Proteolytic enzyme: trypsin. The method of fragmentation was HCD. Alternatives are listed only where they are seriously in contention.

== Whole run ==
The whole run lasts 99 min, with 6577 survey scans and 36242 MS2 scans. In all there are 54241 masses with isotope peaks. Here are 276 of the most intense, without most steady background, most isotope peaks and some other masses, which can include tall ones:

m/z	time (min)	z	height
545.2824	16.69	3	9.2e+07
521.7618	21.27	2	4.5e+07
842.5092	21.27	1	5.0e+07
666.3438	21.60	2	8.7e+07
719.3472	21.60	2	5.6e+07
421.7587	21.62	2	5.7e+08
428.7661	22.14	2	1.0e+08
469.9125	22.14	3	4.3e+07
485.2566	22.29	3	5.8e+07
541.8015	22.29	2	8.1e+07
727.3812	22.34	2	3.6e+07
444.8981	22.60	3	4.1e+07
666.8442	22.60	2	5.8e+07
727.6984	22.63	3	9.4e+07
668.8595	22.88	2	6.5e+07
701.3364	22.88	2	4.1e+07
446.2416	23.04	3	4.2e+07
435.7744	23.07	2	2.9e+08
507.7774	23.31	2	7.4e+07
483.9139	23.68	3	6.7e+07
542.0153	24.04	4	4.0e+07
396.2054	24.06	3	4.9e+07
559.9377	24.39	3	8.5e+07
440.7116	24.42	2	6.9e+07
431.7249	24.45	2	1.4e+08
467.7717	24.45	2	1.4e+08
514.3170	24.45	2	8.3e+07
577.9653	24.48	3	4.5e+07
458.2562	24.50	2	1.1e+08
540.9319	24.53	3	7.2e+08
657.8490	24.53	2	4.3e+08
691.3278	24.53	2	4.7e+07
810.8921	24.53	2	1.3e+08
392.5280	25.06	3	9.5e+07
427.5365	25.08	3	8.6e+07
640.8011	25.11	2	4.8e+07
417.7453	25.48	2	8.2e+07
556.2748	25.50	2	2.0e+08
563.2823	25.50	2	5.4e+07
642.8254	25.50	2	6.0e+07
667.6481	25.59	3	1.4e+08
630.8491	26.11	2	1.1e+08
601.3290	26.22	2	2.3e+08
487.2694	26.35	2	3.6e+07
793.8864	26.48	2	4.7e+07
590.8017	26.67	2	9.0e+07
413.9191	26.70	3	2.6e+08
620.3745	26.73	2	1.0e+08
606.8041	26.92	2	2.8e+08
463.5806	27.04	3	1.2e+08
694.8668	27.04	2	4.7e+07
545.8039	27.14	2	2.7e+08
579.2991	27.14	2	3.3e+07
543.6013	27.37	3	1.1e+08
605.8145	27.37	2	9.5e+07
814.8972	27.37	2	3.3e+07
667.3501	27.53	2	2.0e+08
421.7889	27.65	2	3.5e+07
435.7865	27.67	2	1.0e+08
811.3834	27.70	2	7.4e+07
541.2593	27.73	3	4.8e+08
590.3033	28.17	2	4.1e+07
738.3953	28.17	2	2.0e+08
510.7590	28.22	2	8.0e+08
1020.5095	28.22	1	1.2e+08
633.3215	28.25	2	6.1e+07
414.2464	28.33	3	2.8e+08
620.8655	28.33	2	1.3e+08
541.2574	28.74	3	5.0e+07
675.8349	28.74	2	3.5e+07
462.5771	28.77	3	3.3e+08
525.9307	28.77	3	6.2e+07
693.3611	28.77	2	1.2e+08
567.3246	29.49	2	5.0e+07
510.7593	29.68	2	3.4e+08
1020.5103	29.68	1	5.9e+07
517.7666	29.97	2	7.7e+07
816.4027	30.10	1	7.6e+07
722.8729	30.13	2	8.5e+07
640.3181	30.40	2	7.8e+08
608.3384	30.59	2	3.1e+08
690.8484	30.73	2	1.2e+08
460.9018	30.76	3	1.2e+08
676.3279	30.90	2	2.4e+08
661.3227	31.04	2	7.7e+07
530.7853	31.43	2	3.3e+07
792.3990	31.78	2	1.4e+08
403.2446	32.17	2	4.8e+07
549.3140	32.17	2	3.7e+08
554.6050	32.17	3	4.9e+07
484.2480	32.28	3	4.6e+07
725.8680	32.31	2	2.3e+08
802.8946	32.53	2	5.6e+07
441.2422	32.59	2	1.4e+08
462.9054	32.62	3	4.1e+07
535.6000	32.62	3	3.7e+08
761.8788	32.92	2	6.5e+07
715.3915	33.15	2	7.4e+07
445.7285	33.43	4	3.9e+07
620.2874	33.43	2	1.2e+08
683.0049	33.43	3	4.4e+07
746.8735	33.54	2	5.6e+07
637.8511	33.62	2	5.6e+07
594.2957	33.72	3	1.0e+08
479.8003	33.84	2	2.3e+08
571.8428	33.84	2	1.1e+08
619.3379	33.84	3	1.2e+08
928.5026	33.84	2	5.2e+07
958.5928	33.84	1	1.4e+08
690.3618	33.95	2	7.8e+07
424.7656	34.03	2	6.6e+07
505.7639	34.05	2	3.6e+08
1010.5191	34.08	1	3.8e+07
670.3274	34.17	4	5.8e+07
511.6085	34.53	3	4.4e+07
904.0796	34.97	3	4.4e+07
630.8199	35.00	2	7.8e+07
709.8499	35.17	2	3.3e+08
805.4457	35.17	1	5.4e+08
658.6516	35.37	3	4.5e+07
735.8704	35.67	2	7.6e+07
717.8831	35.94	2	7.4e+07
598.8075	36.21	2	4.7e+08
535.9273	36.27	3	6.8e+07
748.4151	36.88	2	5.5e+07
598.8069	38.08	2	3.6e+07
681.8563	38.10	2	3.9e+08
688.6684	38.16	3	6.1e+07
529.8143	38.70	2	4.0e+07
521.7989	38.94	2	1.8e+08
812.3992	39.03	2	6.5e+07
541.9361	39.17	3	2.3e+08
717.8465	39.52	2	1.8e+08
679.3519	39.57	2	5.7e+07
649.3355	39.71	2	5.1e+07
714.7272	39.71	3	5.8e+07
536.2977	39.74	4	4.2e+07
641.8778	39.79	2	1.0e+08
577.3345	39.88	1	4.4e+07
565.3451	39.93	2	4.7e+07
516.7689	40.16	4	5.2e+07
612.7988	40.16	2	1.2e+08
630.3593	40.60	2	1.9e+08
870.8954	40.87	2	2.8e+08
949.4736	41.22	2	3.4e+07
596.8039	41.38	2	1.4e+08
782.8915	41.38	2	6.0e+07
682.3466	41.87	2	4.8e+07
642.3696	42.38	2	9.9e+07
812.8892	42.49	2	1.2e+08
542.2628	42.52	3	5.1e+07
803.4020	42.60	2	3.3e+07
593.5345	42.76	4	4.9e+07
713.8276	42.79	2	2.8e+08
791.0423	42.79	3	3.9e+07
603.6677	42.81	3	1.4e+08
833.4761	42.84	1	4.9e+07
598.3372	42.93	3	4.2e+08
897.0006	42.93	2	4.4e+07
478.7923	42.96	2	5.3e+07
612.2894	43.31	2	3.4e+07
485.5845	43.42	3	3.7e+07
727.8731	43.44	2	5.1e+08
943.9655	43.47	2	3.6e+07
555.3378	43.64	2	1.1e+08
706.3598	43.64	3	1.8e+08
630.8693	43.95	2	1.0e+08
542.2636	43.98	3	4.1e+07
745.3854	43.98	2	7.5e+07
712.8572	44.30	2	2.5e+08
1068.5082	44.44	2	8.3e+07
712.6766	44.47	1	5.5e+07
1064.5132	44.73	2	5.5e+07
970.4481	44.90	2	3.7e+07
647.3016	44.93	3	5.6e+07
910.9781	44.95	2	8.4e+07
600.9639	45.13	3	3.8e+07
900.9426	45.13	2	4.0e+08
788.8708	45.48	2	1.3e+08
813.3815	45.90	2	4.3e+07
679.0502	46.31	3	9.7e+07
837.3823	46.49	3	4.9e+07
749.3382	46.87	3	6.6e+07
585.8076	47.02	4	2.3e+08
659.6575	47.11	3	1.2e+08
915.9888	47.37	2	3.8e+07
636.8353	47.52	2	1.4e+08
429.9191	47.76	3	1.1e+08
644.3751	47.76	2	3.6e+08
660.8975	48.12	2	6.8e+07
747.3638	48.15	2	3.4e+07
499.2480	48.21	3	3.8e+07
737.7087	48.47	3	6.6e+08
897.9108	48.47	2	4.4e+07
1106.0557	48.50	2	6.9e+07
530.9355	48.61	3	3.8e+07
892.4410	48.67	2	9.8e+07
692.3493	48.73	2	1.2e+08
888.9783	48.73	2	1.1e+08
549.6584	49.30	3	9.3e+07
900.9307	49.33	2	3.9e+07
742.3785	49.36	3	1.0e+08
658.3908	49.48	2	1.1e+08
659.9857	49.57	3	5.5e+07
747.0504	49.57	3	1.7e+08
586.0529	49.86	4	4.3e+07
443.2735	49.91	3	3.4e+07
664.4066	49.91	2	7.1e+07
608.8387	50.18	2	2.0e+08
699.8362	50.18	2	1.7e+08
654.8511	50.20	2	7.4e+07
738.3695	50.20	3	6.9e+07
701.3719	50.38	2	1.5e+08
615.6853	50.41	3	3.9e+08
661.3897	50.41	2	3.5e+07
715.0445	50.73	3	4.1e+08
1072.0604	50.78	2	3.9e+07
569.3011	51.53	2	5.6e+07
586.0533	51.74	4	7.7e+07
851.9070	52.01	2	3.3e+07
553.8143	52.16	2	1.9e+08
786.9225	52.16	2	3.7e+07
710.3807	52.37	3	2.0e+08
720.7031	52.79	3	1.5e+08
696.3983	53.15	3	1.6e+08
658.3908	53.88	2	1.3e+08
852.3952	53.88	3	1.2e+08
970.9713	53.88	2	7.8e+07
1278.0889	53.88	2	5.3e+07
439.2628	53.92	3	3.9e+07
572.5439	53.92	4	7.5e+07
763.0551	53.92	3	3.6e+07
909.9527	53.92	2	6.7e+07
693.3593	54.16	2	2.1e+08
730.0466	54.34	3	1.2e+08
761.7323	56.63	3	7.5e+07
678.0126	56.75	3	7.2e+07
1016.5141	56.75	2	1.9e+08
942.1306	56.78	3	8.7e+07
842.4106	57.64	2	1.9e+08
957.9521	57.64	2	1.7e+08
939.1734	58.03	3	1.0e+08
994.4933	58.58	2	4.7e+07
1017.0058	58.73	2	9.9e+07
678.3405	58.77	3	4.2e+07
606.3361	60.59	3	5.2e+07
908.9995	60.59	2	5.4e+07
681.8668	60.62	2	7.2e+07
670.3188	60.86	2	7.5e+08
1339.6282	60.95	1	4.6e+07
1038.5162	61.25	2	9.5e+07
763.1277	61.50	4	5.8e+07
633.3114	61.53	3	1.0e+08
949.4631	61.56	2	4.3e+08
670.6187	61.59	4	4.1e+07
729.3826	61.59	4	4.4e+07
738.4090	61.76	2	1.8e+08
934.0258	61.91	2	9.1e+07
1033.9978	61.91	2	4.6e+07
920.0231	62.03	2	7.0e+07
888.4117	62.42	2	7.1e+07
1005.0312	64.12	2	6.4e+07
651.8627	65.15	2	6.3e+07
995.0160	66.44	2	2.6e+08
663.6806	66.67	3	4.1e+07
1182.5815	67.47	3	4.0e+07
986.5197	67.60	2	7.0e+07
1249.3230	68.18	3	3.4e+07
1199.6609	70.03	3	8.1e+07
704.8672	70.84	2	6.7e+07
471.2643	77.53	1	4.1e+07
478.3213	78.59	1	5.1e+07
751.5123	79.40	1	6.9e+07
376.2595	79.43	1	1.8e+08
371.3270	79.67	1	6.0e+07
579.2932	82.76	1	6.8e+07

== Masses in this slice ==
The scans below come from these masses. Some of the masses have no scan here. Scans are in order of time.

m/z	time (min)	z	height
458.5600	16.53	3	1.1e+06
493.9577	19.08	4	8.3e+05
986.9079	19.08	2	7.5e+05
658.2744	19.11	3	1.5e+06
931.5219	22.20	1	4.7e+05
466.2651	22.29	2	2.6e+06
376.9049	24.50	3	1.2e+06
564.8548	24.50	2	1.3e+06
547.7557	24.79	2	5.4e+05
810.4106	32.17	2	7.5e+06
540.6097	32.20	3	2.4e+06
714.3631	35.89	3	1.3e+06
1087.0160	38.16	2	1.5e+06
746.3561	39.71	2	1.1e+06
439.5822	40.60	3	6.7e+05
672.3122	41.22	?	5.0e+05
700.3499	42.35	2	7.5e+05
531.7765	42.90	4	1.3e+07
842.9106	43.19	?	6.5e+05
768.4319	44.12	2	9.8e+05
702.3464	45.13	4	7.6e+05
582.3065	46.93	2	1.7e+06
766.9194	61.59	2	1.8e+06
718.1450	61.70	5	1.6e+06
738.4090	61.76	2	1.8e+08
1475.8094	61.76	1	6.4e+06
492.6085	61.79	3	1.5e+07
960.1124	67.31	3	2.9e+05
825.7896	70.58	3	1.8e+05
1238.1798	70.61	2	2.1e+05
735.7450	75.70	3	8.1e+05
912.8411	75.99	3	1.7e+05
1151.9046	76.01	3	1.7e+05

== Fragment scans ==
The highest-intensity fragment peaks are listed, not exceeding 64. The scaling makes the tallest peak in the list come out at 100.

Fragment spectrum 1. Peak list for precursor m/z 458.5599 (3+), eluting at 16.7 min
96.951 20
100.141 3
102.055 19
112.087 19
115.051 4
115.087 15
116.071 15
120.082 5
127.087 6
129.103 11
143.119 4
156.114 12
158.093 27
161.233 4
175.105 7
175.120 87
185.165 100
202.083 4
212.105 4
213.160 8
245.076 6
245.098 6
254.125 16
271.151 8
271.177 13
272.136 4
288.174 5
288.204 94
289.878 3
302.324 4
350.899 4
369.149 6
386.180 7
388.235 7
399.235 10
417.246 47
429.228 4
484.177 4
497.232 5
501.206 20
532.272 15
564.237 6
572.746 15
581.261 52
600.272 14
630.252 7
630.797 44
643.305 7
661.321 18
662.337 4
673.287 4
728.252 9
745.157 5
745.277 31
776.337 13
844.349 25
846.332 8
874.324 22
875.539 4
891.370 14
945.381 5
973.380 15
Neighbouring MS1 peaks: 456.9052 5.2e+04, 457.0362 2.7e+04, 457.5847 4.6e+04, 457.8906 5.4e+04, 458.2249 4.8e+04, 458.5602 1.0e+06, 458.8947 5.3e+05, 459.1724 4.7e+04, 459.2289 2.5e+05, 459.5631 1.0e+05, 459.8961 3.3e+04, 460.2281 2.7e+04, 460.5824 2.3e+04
Annotation: 175.120 (y1 +R), 288.204 (y2 +L), 417.246 (y3 +E), 532.272 (y4 +D), 661.321 (y5 +E), 776.337 (y6 +D), 891.370 (y7 +D), 581.261 (y9(2+) +NR), 630.797 (y10(2+) +V), 213.160 (b2 +LV), 600.272 (b10(2+)), 158.093 (y1-NH3), 271.177 (y2-NH3), 399.235 (y3-H2O), 643.305 (y5-H2O), 572.746 (y9-NH3(2+)), 185.165 (a2), 245.076 (internal-DE), 271.151 (internal-NR), 272.136 (internal-RD), 386.180 (internal-NRD), 501.206 (internal-NRDD), 102.055 (E immonium), 112.087 (R-NH3 immonium)
Best match: LVNRDDEDELR (very strong, 99%)

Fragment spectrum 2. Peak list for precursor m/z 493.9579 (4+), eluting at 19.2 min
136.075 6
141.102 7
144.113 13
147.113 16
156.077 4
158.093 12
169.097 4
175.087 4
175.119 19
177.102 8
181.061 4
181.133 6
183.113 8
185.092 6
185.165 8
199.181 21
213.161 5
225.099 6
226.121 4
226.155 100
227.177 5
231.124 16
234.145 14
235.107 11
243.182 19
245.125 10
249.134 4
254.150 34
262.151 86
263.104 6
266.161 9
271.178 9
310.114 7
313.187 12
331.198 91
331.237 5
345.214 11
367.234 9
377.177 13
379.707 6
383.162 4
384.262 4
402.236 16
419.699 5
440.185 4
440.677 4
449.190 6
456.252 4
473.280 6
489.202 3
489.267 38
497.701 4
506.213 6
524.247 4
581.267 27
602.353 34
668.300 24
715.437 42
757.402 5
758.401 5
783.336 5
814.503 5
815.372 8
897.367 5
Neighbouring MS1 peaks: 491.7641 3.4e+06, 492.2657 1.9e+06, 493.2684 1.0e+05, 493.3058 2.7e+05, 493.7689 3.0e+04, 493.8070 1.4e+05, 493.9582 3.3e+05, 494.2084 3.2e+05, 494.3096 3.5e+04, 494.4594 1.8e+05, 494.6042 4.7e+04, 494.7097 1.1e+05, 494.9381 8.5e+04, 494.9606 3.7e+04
Annotation: 175.119 (y1 +R), 262.151 (y2 +S), 377.177 (y3 +D), 524.247 (y4 +F), 581.267 (y5 +G), 668.300 (y6 +S), 815.372 (y7 +F), 266.161 (b2 +KH), 783.336 (b7), 897.367 (b8 +N), 449.190 (b8(2+)), 506.213 (b9(2+) +N), 158.093 (y1-NH3), 245.125 (y2-NH3), 249.134 (b2-NH3), 383.162 (b7-H2O(2+)), 440.185 (b8-H2O(2+)), 440.677 (b8-NH3(2+)), 497.701 (b9-NH3(2+)), 310.114 (internal-HGD)
Best match: KHGDEDTNNM(ox)FSGFDSR (very strong, 99%)

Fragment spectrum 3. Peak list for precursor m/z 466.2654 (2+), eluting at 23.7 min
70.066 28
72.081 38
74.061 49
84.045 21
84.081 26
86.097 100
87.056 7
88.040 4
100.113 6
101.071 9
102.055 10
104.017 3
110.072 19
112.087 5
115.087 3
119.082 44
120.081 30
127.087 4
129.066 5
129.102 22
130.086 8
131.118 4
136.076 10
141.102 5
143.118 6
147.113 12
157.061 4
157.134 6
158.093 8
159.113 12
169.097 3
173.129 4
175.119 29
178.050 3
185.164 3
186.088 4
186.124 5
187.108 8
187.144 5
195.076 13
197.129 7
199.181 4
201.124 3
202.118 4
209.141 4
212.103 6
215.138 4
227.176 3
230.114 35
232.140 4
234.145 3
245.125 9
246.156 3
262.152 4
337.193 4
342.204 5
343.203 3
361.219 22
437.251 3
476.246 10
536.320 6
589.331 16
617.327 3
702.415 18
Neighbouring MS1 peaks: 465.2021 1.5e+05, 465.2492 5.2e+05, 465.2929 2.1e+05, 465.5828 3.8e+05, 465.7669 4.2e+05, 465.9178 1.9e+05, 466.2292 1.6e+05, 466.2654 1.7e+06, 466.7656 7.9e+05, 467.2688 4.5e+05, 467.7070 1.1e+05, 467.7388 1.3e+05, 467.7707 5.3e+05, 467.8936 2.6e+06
Annotation: 175.119 (y1 +R), 262.152 (y2 +S), 361.219 (y3 +V), 476.246 (y4 +D), 589.331 (y5 +L), 702.415 (y6 +I), 230.114 (b2 +TQ), 158.093 (y1-NH3), 245.125 (y2-NH3), 212.103 (b2-H2O), 74.061 (a1), 202.118 (a2), 159.113 (internal-VS-CO), 169.097 (internal-VS-H2O), 187.108 (internal-VS), 199.181 (internal-IL-CO), 227.176 (internal-IL), 342.204 (internal-ILD), 72.081 (V immonium), 84.045 (Q-NH3 immonium), 86.097 (L/I immonium), 88.040 (D immonium), 101.071 (Q immonium), 112.087 (R-NH3 immonium)
Best match: TQILDVSR (very strong, 99%)

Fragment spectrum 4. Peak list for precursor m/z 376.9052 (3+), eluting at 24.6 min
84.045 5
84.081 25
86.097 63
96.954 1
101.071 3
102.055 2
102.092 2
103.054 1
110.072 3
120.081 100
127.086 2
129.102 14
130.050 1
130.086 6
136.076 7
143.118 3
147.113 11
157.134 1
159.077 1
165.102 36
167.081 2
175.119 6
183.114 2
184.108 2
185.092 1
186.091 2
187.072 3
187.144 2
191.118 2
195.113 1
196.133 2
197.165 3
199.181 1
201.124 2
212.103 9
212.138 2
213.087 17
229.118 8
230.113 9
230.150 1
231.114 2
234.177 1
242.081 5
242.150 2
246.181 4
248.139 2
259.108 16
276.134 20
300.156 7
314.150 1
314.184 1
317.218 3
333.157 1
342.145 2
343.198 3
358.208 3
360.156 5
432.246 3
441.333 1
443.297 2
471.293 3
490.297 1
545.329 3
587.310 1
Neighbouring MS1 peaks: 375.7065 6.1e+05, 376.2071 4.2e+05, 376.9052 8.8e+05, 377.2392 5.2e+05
Annotation: 147.113 (y1 +K), 246.181 (y2 +V), 317.218 (y3 +A), 432.246 (y4 +D), 545.329 (y5 +L), 230.150 (b2 +KT), 358.208 (b3 +Q), 471.293 (b4 +L), 129.102 (y1-H2O), 130.086 (y1-NH3), 212.138 (b2-H2O), 443.297 (a4), 300.156 (internal-LDA), 343.198 (internal-TQL), 84.045 (Q-NH3 immonium), 84.081 (K-NH3 immonium), 86.097 (L/I immonium), 101.071 (Q immonium)
Best match: KTQLILDAVK (very strong, 99%)

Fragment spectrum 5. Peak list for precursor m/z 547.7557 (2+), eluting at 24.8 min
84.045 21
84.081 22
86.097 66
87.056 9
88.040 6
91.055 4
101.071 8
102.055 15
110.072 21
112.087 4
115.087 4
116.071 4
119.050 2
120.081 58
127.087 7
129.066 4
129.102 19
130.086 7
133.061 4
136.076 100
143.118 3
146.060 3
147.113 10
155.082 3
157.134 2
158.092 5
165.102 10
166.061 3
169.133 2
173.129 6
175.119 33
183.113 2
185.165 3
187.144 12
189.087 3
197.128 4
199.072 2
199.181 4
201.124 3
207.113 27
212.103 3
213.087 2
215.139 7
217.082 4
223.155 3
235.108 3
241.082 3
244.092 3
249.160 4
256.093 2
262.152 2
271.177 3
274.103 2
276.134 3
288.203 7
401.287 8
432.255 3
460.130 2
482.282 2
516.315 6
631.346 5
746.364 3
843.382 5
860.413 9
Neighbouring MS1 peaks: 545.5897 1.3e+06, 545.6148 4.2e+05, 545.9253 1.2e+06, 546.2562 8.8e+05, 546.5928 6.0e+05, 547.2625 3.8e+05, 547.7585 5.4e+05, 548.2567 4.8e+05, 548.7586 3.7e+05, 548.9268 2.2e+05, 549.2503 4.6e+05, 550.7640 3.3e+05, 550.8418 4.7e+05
Annotation: 175.119 (y1 +R), 288.203 (y2 +I), 401.287 (y3 +L), 516.315 (y4 +D), 631.346 (y5 +D), 746.364 (y6 +D), 860.413 (y7 +N), 235.108 (b2 +AY), 158.092 (y1-NH3), 271.177 (y2-NH3), 843.382 (y7-NH3), 207.113 (a2), 460.130 (internal-NDDD), 86.097 (L/I immonium), 87.056 (N immonium), 88.040 (D immonium), 112.087 (R-NH3 immonium), 136.076 (Y immonium)
Best match: AYNDDDLIR (strong, 90%)

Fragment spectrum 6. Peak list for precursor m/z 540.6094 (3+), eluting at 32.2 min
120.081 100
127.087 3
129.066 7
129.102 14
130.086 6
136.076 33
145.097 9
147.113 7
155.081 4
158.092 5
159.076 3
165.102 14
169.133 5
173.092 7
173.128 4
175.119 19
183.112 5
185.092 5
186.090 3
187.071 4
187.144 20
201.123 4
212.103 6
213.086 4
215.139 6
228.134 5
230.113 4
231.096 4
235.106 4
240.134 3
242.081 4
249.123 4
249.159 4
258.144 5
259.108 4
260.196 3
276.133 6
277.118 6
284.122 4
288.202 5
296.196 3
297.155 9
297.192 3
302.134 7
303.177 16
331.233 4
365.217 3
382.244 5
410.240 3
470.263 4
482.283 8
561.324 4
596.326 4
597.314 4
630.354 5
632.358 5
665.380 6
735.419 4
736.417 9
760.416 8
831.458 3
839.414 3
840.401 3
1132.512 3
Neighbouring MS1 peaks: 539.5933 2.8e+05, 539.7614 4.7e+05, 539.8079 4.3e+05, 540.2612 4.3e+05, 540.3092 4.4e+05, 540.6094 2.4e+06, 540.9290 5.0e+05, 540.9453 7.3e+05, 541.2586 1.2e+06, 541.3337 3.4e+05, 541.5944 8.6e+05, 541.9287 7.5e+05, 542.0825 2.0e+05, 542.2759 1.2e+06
Annotation: 147.113 (y1 +K), 260.196 (y2 +L), 331.233 (y3 +A), 561.324 (y5 +TE), 632.358 (y6 +A), 760.416 (y8 +GA), 831.458 (y9 +A), 173.092 (b2 +TA), 302.134 (b3 +E), 129.102 (y1-H2O), 130.086 (y1-NH3), 155.081 (b2-H2O), 284.122 (b3-H2O), 145.097 (a2)
Best match: TAETTGEVAGAATEALK (strong, 90%)

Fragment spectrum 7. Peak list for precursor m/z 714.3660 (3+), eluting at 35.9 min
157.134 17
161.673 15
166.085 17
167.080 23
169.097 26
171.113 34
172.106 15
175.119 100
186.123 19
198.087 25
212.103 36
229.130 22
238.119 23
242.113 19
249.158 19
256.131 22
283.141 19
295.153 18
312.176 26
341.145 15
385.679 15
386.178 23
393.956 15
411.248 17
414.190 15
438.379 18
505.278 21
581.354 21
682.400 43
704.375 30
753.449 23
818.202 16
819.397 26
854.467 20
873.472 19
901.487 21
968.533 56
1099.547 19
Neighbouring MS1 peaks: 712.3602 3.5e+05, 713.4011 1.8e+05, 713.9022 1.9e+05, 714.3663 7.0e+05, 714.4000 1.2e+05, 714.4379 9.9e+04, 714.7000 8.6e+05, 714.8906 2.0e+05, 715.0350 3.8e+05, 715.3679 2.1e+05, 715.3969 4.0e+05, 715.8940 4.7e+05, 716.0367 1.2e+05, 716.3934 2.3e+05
Annotation: 175.119 (y1 +R), 312.176 (y2 +H), 411.248 (y3 +V), 581.354 (y5 +GL), 682.400 (y6 +T), 753.449 (y7 +A), 968.533 (y9 +NT), 242.113 (b3 +GSP), 295.153 (y2-NH3), 238.119 (internal-SPA-H2O), 256.131 (internal-SPA)
Best match: GSPASVM(ox)QSAAAVNTATGLVHR (strong, 90%)

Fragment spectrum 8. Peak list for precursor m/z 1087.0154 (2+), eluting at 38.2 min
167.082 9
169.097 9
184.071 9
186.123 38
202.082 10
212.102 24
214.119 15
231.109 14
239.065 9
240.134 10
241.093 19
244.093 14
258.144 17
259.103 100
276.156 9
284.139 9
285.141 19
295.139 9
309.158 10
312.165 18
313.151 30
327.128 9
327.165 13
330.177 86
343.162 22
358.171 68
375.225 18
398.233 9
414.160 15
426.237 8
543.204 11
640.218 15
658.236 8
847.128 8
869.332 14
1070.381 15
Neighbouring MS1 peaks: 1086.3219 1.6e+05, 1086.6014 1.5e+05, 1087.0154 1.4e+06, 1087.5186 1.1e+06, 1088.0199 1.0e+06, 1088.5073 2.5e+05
Annotation: nothing assigned
Best match: unidentified

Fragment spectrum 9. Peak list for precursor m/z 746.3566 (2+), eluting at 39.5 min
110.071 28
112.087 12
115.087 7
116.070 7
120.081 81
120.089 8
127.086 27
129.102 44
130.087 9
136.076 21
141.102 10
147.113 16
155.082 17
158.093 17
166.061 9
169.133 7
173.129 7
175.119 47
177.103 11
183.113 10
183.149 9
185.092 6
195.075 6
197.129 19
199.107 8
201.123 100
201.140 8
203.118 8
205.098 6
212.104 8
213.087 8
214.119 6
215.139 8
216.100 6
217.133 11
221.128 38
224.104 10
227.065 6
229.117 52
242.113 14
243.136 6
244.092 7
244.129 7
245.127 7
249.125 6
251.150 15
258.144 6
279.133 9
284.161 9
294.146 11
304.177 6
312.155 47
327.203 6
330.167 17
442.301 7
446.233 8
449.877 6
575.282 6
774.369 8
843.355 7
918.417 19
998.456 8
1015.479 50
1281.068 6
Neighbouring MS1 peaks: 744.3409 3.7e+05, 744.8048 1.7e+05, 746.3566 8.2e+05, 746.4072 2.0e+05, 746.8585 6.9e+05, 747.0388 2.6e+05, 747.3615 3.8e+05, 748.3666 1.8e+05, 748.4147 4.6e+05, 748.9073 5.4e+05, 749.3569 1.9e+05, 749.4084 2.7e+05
Annotation: 175.119 (y1 +R), 446.233 (y3 +VD(cam)), 575.282 (y4 +E), 774.369 (y6 +AQ), 918.417 (y8 +GS), 1015.479 (y9 +P), 229.117 (b2 +DL), 330.167 (b3 +T), 158.093 (y1-NH3), 998.456 (y9-NH3), 312.155 (b3-H2O), 201.123 (a2), 127.086 (internal-PG-CO), 155.082 (internal-PG), 197.129 (internal-LT-H2O), 215.139 (internal-LT), 217.133 (internal-FP-CO), 221.128 (internal-TF-CO), 224.104 (internal-PGS-H2O), 242.113 (internal-PGS), 245.127 (internal-FP), 249.125 (internal-TF), 112.087 (R-NH3 immonium), 120.081 (F immonium)
Best match: DLTFPGSAQEVD(cam)R (moderate, 65%); or DLTFPGSAQE(cam)VDR (very weak, 5%)

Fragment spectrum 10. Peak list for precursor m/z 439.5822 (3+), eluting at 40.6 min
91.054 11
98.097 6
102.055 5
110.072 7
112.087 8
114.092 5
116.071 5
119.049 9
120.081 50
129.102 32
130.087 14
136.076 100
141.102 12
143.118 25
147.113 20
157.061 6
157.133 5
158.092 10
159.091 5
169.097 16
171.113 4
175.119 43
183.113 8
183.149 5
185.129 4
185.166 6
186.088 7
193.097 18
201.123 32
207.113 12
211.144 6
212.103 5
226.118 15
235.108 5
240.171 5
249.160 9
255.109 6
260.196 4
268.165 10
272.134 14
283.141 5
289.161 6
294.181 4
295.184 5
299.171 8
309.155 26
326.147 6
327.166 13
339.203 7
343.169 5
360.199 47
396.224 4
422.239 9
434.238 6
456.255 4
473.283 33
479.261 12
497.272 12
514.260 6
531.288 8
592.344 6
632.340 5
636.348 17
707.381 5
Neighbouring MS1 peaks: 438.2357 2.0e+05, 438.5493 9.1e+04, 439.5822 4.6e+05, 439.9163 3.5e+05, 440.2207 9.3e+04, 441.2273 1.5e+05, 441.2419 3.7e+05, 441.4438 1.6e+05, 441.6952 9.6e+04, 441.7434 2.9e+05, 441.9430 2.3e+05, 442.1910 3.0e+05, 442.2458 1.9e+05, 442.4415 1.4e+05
Annotation: 175.119 (y1 +R), 289.161 (y2 +N), 360.199 (y3 +A), 473.283 (y4 +L), 636.348 (y5 +Y), 707.381 (y6 +A), 171.113 (b1 +(cam)-L), 268.165 (b2 +P), 339.203 (b3 +A), 396.224 (b4 +G), 497.272 (b5 +T), 158.092 (y1-NH3), 272.134 (y2-NH3), 343.169 (y3-NH3), 456.255 (y4-NH3), 479.261 (b5-H2O), 592.344 (b6-H2O), 143.118 (a1), 240.171 (a2), 141.102 (internal-PA-CO), 157.133 (internal-IA-CO), 169.097 (internal-PA), 185.129 (internal-IA), 186.088 (internal-AN), 207.113 (internal-AY-CO), 226.118 (internal-PAG), 235.108 (internal-AY), 299.171 (internal-LAN), 327.166 (internal-PAGT), 112.087 (R-NH3 immonium), 136.076 (Y immonium)
Best match: (cam)-LPAGTIAYLANR (strong, 90%)

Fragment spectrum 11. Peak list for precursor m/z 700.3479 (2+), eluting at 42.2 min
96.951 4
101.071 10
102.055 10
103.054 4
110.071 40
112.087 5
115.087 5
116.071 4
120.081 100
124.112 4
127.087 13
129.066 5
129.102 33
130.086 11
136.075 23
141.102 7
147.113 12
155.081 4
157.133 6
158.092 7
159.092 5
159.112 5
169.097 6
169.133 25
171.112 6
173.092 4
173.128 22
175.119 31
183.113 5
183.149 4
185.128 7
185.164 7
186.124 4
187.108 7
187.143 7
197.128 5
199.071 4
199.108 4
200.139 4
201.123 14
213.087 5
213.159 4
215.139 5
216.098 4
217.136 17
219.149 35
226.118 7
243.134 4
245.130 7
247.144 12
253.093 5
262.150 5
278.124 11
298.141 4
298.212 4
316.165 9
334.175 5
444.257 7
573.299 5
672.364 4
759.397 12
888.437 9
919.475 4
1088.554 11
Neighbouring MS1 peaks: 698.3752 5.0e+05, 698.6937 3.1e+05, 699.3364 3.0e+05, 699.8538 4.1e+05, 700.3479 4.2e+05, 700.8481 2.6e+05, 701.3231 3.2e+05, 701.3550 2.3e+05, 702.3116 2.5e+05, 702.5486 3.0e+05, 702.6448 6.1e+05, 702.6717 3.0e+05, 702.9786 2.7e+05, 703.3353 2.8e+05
Annotation: nothing assigned
Best match: unknown

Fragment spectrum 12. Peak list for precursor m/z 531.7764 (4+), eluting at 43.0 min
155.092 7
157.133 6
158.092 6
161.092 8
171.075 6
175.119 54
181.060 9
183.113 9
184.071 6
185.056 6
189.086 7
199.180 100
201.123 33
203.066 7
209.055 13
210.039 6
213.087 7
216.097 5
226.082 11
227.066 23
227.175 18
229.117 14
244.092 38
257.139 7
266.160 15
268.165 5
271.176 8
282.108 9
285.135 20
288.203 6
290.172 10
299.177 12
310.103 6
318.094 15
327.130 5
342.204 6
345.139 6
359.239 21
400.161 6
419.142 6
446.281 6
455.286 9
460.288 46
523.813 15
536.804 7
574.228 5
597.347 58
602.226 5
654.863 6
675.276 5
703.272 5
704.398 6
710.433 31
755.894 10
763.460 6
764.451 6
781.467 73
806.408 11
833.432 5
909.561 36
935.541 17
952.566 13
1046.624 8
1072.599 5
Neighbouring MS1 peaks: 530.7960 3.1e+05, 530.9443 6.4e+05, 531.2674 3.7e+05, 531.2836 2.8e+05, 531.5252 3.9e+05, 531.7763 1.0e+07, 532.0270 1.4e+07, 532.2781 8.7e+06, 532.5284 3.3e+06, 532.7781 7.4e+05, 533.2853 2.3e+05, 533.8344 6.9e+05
Annotation: nothing assigned
Best match: no confident match

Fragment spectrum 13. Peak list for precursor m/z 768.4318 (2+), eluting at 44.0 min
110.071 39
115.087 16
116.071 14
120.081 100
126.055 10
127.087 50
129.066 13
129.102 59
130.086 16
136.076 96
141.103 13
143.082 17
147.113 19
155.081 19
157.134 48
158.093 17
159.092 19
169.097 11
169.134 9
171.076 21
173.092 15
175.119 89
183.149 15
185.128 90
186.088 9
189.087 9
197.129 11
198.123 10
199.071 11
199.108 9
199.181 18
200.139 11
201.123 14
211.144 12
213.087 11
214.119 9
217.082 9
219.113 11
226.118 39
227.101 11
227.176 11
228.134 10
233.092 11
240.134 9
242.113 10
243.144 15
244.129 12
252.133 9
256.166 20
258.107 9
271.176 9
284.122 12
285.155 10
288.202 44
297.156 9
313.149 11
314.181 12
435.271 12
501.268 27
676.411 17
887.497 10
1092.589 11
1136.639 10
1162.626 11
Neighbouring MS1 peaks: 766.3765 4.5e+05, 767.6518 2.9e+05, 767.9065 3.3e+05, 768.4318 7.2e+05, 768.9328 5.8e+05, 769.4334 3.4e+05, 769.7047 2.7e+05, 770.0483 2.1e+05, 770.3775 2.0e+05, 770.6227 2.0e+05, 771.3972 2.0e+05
Annotation: 175.119 (y1 +R), 288.202 (y2 +L), 435.271 (y3 +F), 676.411 (y5 +LQ), 185.128 (b2 +IA), 256.166 (b3 +A), 158.093 (y1-NH3), 271.176 (y2-NH3), 1162.626 (y10-NH3), 157.134 (a2), 226.118 (internal-AAT-H2O), 244.129 (internal-AAT), 120.081 (F immonium)
Best match: IAATSSTGK(carb)LQFLR (very weak, 35%)

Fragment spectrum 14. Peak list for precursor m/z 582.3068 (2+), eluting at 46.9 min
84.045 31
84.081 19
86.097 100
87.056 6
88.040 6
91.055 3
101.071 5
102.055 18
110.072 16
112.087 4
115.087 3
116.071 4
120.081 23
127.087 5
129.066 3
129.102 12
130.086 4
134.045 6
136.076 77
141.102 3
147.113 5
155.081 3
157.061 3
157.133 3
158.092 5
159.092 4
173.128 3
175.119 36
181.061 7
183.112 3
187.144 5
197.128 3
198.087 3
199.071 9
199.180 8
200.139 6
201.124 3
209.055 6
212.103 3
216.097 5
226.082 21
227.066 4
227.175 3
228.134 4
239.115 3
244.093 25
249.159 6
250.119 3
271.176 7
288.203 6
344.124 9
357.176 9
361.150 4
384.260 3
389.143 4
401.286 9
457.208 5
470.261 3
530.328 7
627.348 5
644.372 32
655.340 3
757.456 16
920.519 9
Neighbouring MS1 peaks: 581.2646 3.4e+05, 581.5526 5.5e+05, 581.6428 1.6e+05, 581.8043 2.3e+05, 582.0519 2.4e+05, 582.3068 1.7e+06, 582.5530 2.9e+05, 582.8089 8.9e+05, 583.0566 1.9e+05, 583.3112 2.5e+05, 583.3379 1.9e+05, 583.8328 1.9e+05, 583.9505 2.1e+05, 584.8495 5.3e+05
Annotation: 175.119 (y1 +R), 288.203 (y2 +I), 401.286 (y3 +L), 530.328 (y4 +E), 644.372 (y5 +N), 757.456 (y6 +I), 920.519 (y7 +Y), 244.093 (b2 +EN), 158.092 (y1-NH3), 271.176 (y2-NH3), 384.260 (y3-NH3), 627.348 (y5-NH3), 226.082 (b2-H2O), 227.066 (b2-NH3), 389.143 (b3-H2O), 102.055 (a1), 216.097 (a2), 199.180 (internal-LI-CO), 200.139 (internal-IN-CO), 227.175 (internal-LI), 228.134 (internal-IN), 357.176 (internal-INE), 470.261 (internal-INEL), 84.045 (E-H2O immonium), 86.097 (L/I immonium), 87.056 (N immonium), 112.087 (R-NH3 immonium), 136.076 (Y immonium)
Best match: ENYINELIR (very strong, 99%)

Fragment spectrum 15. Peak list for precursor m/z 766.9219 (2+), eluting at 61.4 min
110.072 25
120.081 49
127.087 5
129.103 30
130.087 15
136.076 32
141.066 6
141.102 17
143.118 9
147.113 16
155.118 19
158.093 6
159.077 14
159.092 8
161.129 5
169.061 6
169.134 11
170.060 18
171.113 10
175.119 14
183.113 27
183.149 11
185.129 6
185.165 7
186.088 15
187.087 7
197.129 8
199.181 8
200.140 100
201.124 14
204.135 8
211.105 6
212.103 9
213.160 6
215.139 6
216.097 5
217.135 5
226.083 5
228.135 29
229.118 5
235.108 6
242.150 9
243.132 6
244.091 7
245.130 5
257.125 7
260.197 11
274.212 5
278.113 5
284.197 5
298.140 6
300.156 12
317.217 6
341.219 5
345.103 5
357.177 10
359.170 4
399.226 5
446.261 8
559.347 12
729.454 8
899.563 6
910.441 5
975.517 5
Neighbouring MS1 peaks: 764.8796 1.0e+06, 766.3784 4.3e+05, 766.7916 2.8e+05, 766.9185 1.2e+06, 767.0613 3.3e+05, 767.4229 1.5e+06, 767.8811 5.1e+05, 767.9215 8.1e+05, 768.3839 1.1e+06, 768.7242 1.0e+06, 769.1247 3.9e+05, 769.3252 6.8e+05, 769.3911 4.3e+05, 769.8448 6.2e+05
Annotation: 147.113 (y1 +K), 260.197 (y2 +I), 446.261 (y3 +E(cam)), 559.347 (y4 +L), 729.454 (y6 +AV), 899.563 (y8 +GL), 228.135 (b2 +NI), 357.177 (b3 +E), 129.103 (y1-H2O), 130.087 (y1-NH3), 211.105 (b2-NH3), 200.140 (a2), 242.150 (internal-GLA), 284.197 (internal-LAV), 341.219 (internal-GLAV), 399.226 (internal-VLE(cam)), 136.076 (Y immonium)
Best match: NIENYGLAVLE(cam)IK (moderate, 75%)

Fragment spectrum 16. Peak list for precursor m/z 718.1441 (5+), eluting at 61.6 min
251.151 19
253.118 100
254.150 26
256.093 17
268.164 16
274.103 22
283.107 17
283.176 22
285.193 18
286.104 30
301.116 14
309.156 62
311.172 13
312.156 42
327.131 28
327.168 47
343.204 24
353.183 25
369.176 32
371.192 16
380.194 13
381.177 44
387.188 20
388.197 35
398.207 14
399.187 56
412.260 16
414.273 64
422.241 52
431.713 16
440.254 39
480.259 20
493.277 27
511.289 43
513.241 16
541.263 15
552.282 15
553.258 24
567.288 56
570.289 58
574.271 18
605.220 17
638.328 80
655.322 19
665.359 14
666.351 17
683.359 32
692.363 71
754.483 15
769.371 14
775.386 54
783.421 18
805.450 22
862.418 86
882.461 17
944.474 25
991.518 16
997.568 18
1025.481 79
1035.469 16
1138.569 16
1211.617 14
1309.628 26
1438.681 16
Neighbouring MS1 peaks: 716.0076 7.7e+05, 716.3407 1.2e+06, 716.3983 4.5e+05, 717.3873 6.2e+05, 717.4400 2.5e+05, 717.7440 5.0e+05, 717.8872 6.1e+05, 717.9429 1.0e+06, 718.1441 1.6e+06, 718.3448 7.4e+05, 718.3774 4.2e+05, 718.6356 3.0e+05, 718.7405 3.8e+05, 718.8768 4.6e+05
Annotation: 480.259 (y4), 567.288 (y5 +S), 638.328 (y6 +A), 775.386 (y7 +H), 388.197 (y7(2+)), 862.418 (y8 +S), 431.713 (y8(2+)), 1025.481 (y9 +Y), 513.241 (y9(2+)), 1138.569 (y10 +I), 380.194 (y10(3+)), 1309.628 (y12 +GN), 655.322 (y12(2+)), 1438.681 (y13 +E), 254.150 (internal-GPV), 283.107 (internal-EGN-H2O), 301.116 (internal-EGN), 311.172 (internal-GGPV), 312.156 (internal-PVD), 327.131 (internal-PDN), 369.176 (internal-GPVD), 605.220 (internal-PDNYD)
Best match: LGGPVDVLHIDAHPDNYDAFEGNIYSHASSFAR at M+2 (strong, 90%)

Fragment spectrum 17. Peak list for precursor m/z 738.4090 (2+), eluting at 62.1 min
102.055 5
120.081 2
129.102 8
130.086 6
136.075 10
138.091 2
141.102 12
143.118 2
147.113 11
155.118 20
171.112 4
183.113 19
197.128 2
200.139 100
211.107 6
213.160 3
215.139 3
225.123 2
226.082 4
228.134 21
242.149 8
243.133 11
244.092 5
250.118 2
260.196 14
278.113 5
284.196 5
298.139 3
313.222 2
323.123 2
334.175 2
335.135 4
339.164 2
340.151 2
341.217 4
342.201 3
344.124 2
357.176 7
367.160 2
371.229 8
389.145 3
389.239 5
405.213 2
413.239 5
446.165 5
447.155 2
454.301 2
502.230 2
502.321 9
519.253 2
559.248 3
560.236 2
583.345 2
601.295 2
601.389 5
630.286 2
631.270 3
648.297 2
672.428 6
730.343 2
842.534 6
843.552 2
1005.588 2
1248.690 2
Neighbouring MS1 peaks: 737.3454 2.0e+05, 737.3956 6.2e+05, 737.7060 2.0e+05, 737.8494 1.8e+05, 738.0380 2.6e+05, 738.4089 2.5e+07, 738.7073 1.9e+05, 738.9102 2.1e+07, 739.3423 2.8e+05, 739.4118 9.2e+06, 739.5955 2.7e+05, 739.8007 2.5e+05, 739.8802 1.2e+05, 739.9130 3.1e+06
Annotation: 147.113 (y1 +K), 260.196 (y2 +I), 389.239 (y3 +E), 502.321 (y4 +L), 601.389 (y5 +V), 672.428 (y6 +A), 842.534 (y8 +GL), 1005.588 (y9 +Y), 1248.690 (y11 +EN), 228.134 (b2 +NI), 357.176 (b3 +E), 129.102 (y1-H2O), 130.086 (y1-NH3), 371.229 (y3-H2O), 211.107 (b2-NH3), 339.164 (b3-H2O), 340.151 (b3-NH3), 200.139 (a2), 143.118 (internal-GL-CO), 171.112 (internal-GL), 213.160 (internal-VL), 215.139 (internal-IE-CO), 225.123 (internal-IE-H2O), 226.082 (internal-EN-H2O), 242.149 (internal-GLA), 243.133 (internal-IE), 244.092 (internal-EN), 250.118 (internal-NY-CO), 278.113 (internal-NY), 284.196 (internal-LAV), 334.175 (internal-YGL), 335.135 (internal-NYG), 341.217 (internal-GLAV), 342.201 (internal-VLE), 405.213 (internal-YGLA), 413.239 (internal-AVLE), 102.055 (E immonium), 136.075 (Y immonium)
Best match: NIENYGLAVLEIK (very strong, 99%)

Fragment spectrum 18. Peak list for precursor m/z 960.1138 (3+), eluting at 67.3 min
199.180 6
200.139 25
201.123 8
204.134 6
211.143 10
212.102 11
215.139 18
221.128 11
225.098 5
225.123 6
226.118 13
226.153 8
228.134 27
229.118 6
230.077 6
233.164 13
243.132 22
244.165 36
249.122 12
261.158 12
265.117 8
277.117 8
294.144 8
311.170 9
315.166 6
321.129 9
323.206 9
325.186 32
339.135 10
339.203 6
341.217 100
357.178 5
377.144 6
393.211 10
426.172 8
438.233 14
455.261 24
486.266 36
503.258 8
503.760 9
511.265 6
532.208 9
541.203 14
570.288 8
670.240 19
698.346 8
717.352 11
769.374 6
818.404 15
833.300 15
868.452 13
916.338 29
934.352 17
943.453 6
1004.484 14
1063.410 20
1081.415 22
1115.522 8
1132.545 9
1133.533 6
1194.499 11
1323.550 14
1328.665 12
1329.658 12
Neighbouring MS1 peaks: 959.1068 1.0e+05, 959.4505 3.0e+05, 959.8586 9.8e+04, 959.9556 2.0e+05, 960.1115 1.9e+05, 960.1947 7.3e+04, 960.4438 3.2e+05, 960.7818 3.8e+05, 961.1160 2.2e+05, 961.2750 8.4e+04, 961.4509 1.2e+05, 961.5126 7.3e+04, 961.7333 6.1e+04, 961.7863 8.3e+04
Annotation: 244.165 (y2 +PK), 341.217 (y3 +P), 455.261 (y4 +N), 228.134 (y4(2+)), 570.288 (y5 +D), 717.352 (y6 +F), 818.404 (y7 +T), 1004.484 (y8 +W), 1132.545 (y9 +Q), 1328.665 (y11 +PV), 339.135 (b3 +SNH), 426.172 (b4 +S), 541.203 (b5 +D), 670.240 (b6 +E), 833.300 (b7 +Y), 934.352 (b8 +T), 1081.415 (b9 +F), 1194.499 (b10 +L), 1323.550 (b11 +E), 226.153 (y2-H2O), 323.206 (y3-H2O), 438.233 (y4-NH3), 1115.522 (y9-NH3), 321.129 (b3-H2O), 916.338 (b8-H2O), 1063.410 (b9-H2O), 532.208 (b9-H2O(2+)), 212.102 (internal-NP), 215.139 (internal-LE-CO), 221.128 (internal-TF-CO), 225.098 (internal-HS), 225.123 (internal-LE-H2O), 230.077 (internal-DN), 233.164 (internal-FL-CO), 243.132 (internal-LE), 249.122 (internal-TF), 261.158 (internal-FL), 265.117 (internal-YT), 311.170 (internal-NPV), 325.186 (internal-LNP), 357.178 (internal-ELN), 377.144 (internal-FDN), 511.265 (internal-PVQW), 1329.658 (y11+i)
Best match: SNHSDEYTFLELNPVQWTFDNPPK (very strong, 99%)

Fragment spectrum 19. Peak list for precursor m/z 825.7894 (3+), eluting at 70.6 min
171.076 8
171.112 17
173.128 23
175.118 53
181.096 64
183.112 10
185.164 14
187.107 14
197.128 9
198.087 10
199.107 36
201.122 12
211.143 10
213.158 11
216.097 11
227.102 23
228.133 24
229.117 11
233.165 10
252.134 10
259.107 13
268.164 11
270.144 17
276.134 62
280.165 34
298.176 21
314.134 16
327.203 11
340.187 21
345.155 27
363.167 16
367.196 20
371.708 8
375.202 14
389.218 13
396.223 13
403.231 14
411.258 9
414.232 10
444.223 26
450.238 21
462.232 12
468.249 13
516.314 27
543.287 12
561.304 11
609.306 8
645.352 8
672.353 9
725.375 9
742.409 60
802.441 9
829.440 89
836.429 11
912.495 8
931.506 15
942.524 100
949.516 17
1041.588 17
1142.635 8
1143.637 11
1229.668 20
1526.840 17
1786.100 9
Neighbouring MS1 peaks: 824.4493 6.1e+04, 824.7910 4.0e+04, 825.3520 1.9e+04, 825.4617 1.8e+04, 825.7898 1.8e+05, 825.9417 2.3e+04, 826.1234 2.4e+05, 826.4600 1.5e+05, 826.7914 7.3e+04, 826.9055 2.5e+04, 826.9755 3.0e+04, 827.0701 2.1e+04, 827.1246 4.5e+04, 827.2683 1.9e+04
Annotation: 175.118 (y1 +R), 403.231 (y3 +VE), 516.314 (y4 +I), 645.352 (y5 +E), 742.409 (y6 +P), 371.708 (y6(2+)), 829.440 (y7 +S), 942.524 (y8 +L), 1041.588 (y9 +V), 1142.635 (y10 +T), 1229.668 (y11 +S), 1526.840 (y14 +PTV), 276.134 (b2 +FQ), 363.167 (b3 +S), 462.232 (b4 +V), 561.304 (b5 +V), 836.429 (b7 +QF), 949.516 (b8 +I), 725.375 (y6-NH3), 259.107 (b2-NH3), 345.155 (b3-H2O), 444.223 (b4-H2O), 543.287 (b5-H2O), 931.506 (b8-H2O), 171.112 (internal-PT-CO), 173.128 (internal-TV-CO), 181.096 (internal-PT-H2O), 183.112 (internal-TV-H2O), 185.164 (internal-VL-CO), 187.107 (internal-SV), 198.087 (internal-QS-H2O), 199.107 (internal-PT), 201.122 (internal-TV), 211.143 (internal-IP), 213.158 (internal-VL), 216.097 (internal-QS), 227.102 (internal-PE), 228.133 (internal-VQ), 229.117 (internal-VE), 280.165 (internal-PTV-H2O), 298.176 (internal-PTV), 314.134 (internal-SPE), 327.203 (internal-VVQ), 340.187 (internal-PEI), 375.202 (internal-VQF), 389.218 (internal-QFI), 411.258 (internal-IPTV), 414.232 (internal-QSVV), 1143.637 (y10+i)
Best match: FQSVVQFIPTVSTVLSPEIVER (very strong, 99%)

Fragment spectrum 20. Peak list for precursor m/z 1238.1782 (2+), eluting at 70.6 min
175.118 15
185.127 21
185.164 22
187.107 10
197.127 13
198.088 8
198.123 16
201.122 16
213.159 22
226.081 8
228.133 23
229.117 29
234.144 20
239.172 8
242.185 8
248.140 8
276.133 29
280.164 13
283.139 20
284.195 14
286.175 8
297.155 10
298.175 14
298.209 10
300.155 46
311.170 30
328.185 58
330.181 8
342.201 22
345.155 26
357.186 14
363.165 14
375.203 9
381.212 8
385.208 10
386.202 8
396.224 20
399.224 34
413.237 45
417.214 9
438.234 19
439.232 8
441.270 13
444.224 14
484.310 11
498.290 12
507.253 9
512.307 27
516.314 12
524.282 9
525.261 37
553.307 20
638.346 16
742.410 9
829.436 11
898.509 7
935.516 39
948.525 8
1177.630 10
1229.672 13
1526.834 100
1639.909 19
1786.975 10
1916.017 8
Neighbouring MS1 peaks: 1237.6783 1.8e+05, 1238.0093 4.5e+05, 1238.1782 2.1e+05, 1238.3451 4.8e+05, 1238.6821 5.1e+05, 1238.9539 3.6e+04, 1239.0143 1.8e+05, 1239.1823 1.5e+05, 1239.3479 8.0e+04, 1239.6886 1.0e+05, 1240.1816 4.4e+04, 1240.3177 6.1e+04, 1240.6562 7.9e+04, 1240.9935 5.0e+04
Same neutral mass as scan 19, at another charge and at about the same time. Recurring here: scan 19's b2, b3, y1, y4, y6, y7, y11 and y14.
Annotation: 175.118 (y1 +R), 516.314 (y4 +IVE), 742.410 (y6 +PE), 829.436 (y7 +S), 1229.672 (y11), 1526.834 (y14 +PTV), 1639.909 (y15 +I), 1786.975 (y16 +F), 276.133 (b2 +FQ), 363.165 (b3 +S), 386.202 (y3-NH3), 345.155 (b3-H2O), 444.224 (b4-H2O), 248.140 (a2), 280.164 (internal-PTV-H2O), 286.175 (internal-SVV), 298.175 (internal-PTV), 342.201 (internal-EIV), 375.203 (internal-VQF), 385.208 (internal-PTVS)
Best match: FQSVVQFIPTVSTVLSPEIVER (strong, 90%)

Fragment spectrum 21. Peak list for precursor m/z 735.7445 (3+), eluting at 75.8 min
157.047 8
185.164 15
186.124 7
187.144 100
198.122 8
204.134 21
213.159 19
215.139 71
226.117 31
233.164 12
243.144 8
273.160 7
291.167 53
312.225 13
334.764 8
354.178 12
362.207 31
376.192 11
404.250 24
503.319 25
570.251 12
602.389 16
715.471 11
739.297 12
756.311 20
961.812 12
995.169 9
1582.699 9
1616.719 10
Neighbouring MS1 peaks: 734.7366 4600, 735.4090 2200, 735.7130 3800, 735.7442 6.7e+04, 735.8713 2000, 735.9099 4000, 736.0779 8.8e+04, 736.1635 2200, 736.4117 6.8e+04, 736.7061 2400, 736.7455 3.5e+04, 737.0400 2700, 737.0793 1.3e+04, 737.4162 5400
Annotation: 204.134 (y2 +GK), 291.167 (y3 +S), 404.250 (y4 +L), 503.319 (y5 +V), 602.389 (y6 +V), 715.471 (y7 +L), 215.139 (b2 +TI), 362.207 (b3 +F), 186.124 (y2-H2O), 187.144 (a2), 185.164 (internal-LV-CO), 198.122 (internal-PQ-CO), 213.159 (internal-LV), 226.117 (internal-PQ), 354.178 (internal-PQQ), 570.251 (internal-PQQTD)
Best match: TIFLPQQTDADFILVVLSGK (strong, 90%)

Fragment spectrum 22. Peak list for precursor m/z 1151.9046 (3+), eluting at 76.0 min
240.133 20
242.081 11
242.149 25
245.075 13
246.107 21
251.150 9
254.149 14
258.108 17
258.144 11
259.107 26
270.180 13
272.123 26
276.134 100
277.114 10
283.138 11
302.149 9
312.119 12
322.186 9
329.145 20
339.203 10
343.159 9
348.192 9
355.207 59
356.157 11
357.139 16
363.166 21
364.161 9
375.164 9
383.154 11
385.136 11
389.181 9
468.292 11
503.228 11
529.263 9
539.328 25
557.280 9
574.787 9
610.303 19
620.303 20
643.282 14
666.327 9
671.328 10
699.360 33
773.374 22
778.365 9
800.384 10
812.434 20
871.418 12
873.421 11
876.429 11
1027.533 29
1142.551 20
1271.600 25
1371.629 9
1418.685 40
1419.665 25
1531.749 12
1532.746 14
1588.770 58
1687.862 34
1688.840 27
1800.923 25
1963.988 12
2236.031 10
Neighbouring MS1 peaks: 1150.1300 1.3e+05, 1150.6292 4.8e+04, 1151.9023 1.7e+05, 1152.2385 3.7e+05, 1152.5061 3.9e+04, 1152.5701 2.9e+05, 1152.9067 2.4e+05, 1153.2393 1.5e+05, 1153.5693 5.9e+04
Annotation: 355.207 (y3 +HAK), 468.292 (y4 +I), 539.328 (y5 +A), 699.360 (y6 +C(cam)), 812.434 (y7 +L), 1027.533 (y9 +TN), 1142.551 (y10 +D), 1271.600 (y11 +E), 1418.685 (y12 +F), 1531.749 (y13 +L), 1588.770 (y14 +G), 1687.862 (y15 +V), 1800.923 (y16 +L), 1963.988 (y17 +Y), 276.134 (b2 +FQ), 363.166 (b3 +S), 620.303 (b6 +SAV), 778.365 (b8 +SA), 1419.665 (b14), 259.107 (b2-NH3), 503.228 (b5-H2O), 240.133 (internal-SAV-H2O), 242.149 (internal-LQ), 245.075 (internal-ED), 246.107 (internal-SSA), 251.150 (internal-IH), 258.108 (internal-QE), 258.144 (internal-SAV), 270.180 (internal-LVG), 272.123 (internal-EAA), 322.186 (internal-AIH), 329.145 (internal-QEA), 343.159 (internal-AAEA), 348.192 (internal-AYL), 1532.746 (y13+i)
Best match: FQSSAVSALQEAAEAYLVGLFEDTNLC(cam)AIHAK (weak, 50%); or FQSSAVSALQEAAEAYLVGLFEDTNIC(cam)AIHAK (weak, 50%)

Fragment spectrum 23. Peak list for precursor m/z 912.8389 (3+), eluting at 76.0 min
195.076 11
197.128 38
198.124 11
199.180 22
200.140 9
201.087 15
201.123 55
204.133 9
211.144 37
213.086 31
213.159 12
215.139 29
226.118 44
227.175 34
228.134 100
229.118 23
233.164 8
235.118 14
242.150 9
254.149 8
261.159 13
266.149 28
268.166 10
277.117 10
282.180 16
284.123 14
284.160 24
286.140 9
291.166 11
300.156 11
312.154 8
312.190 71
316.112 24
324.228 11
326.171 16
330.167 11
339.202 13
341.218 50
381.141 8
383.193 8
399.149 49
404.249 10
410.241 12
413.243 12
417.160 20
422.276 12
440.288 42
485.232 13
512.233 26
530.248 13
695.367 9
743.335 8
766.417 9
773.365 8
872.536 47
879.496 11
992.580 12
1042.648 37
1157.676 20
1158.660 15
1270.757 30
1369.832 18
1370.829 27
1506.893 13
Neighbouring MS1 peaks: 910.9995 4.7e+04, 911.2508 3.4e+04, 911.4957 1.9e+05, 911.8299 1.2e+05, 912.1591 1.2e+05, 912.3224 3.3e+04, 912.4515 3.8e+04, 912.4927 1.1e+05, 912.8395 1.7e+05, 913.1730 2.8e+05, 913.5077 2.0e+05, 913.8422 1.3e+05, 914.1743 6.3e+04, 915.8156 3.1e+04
Annotation: 872.536 (y7), 1042.648 (y9 +GI), 1157.676 (y10 +D), 1270.757 (y11 +I), 1369.832 (y12 +V), 1506.893 (y13 +H), 229.118 (b2 +DL), 326.171 (b3 +P), 201.123 (a2), 1370.829 (y12+i)
Best match: DLPVSIFESELHVIDGIPQLIFVR (strong, 90%)

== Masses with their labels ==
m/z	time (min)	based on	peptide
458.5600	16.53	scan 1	LVNRDDEDELR
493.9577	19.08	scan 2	KHGDEDTNNM(ox)FSGFDSR
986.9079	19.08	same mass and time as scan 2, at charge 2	KHGDEDTNNM(ox)FSGFDSR
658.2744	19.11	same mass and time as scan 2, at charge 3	KHGDEDTNNM(ox)FSGFDSR
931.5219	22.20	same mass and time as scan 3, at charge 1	TQILDVSR
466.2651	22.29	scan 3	TQILDVSR
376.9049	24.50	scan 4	KTQLILDAVK
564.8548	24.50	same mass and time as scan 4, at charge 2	KTQLILDAVK
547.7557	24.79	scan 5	AYNDDDLIR
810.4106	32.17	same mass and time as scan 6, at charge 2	TAETTGEVAGAATEALK
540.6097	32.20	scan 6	TAETTGEVAGAATEALK
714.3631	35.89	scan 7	GSPASVM(ox)QSAAAVNTATGLVHR
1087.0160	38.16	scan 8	no label
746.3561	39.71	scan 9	DLTFPGSAQEVD(cam)R (uncertain)
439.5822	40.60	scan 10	(cam)-LPAGTIAYLANR
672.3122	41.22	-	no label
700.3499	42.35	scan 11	no label
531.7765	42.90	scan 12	no label
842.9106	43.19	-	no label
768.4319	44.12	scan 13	IAATSSTGK(carb)LQFLR (only a guess)
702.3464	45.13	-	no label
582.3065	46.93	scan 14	ENYINELIR
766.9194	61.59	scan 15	NIENYGLAVLE(cam)IK (uncertain)
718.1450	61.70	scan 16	LGGPVDVLHIDAHPDNYDAFEGNIYSHASSFAR at M+2
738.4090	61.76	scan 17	NIENYGLAVLEIK
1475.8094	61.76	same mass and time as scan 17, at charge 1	NIENYGLAVLEIK
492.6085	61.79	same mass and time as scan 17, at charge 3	NIENYGLAVLEIK
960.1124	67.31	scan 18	SNHSDEYTFLELNPVQWTFDNPPK
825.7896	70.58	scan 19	FQSVVQFIPTVSTVLSPEIVER
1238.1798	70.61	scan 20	FQSVVQFIPTVSTVLSPEIVER
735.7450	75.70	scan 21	TIFLPQQTDADFILVVLSGK
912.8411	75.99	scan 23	DLPVSIFESELHVIDGIPQLIFVR
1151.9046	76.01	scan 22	FQSSAVSALQEAAEAYLVGLFEDTNLC(cam)AIHAK (I or L uncertain)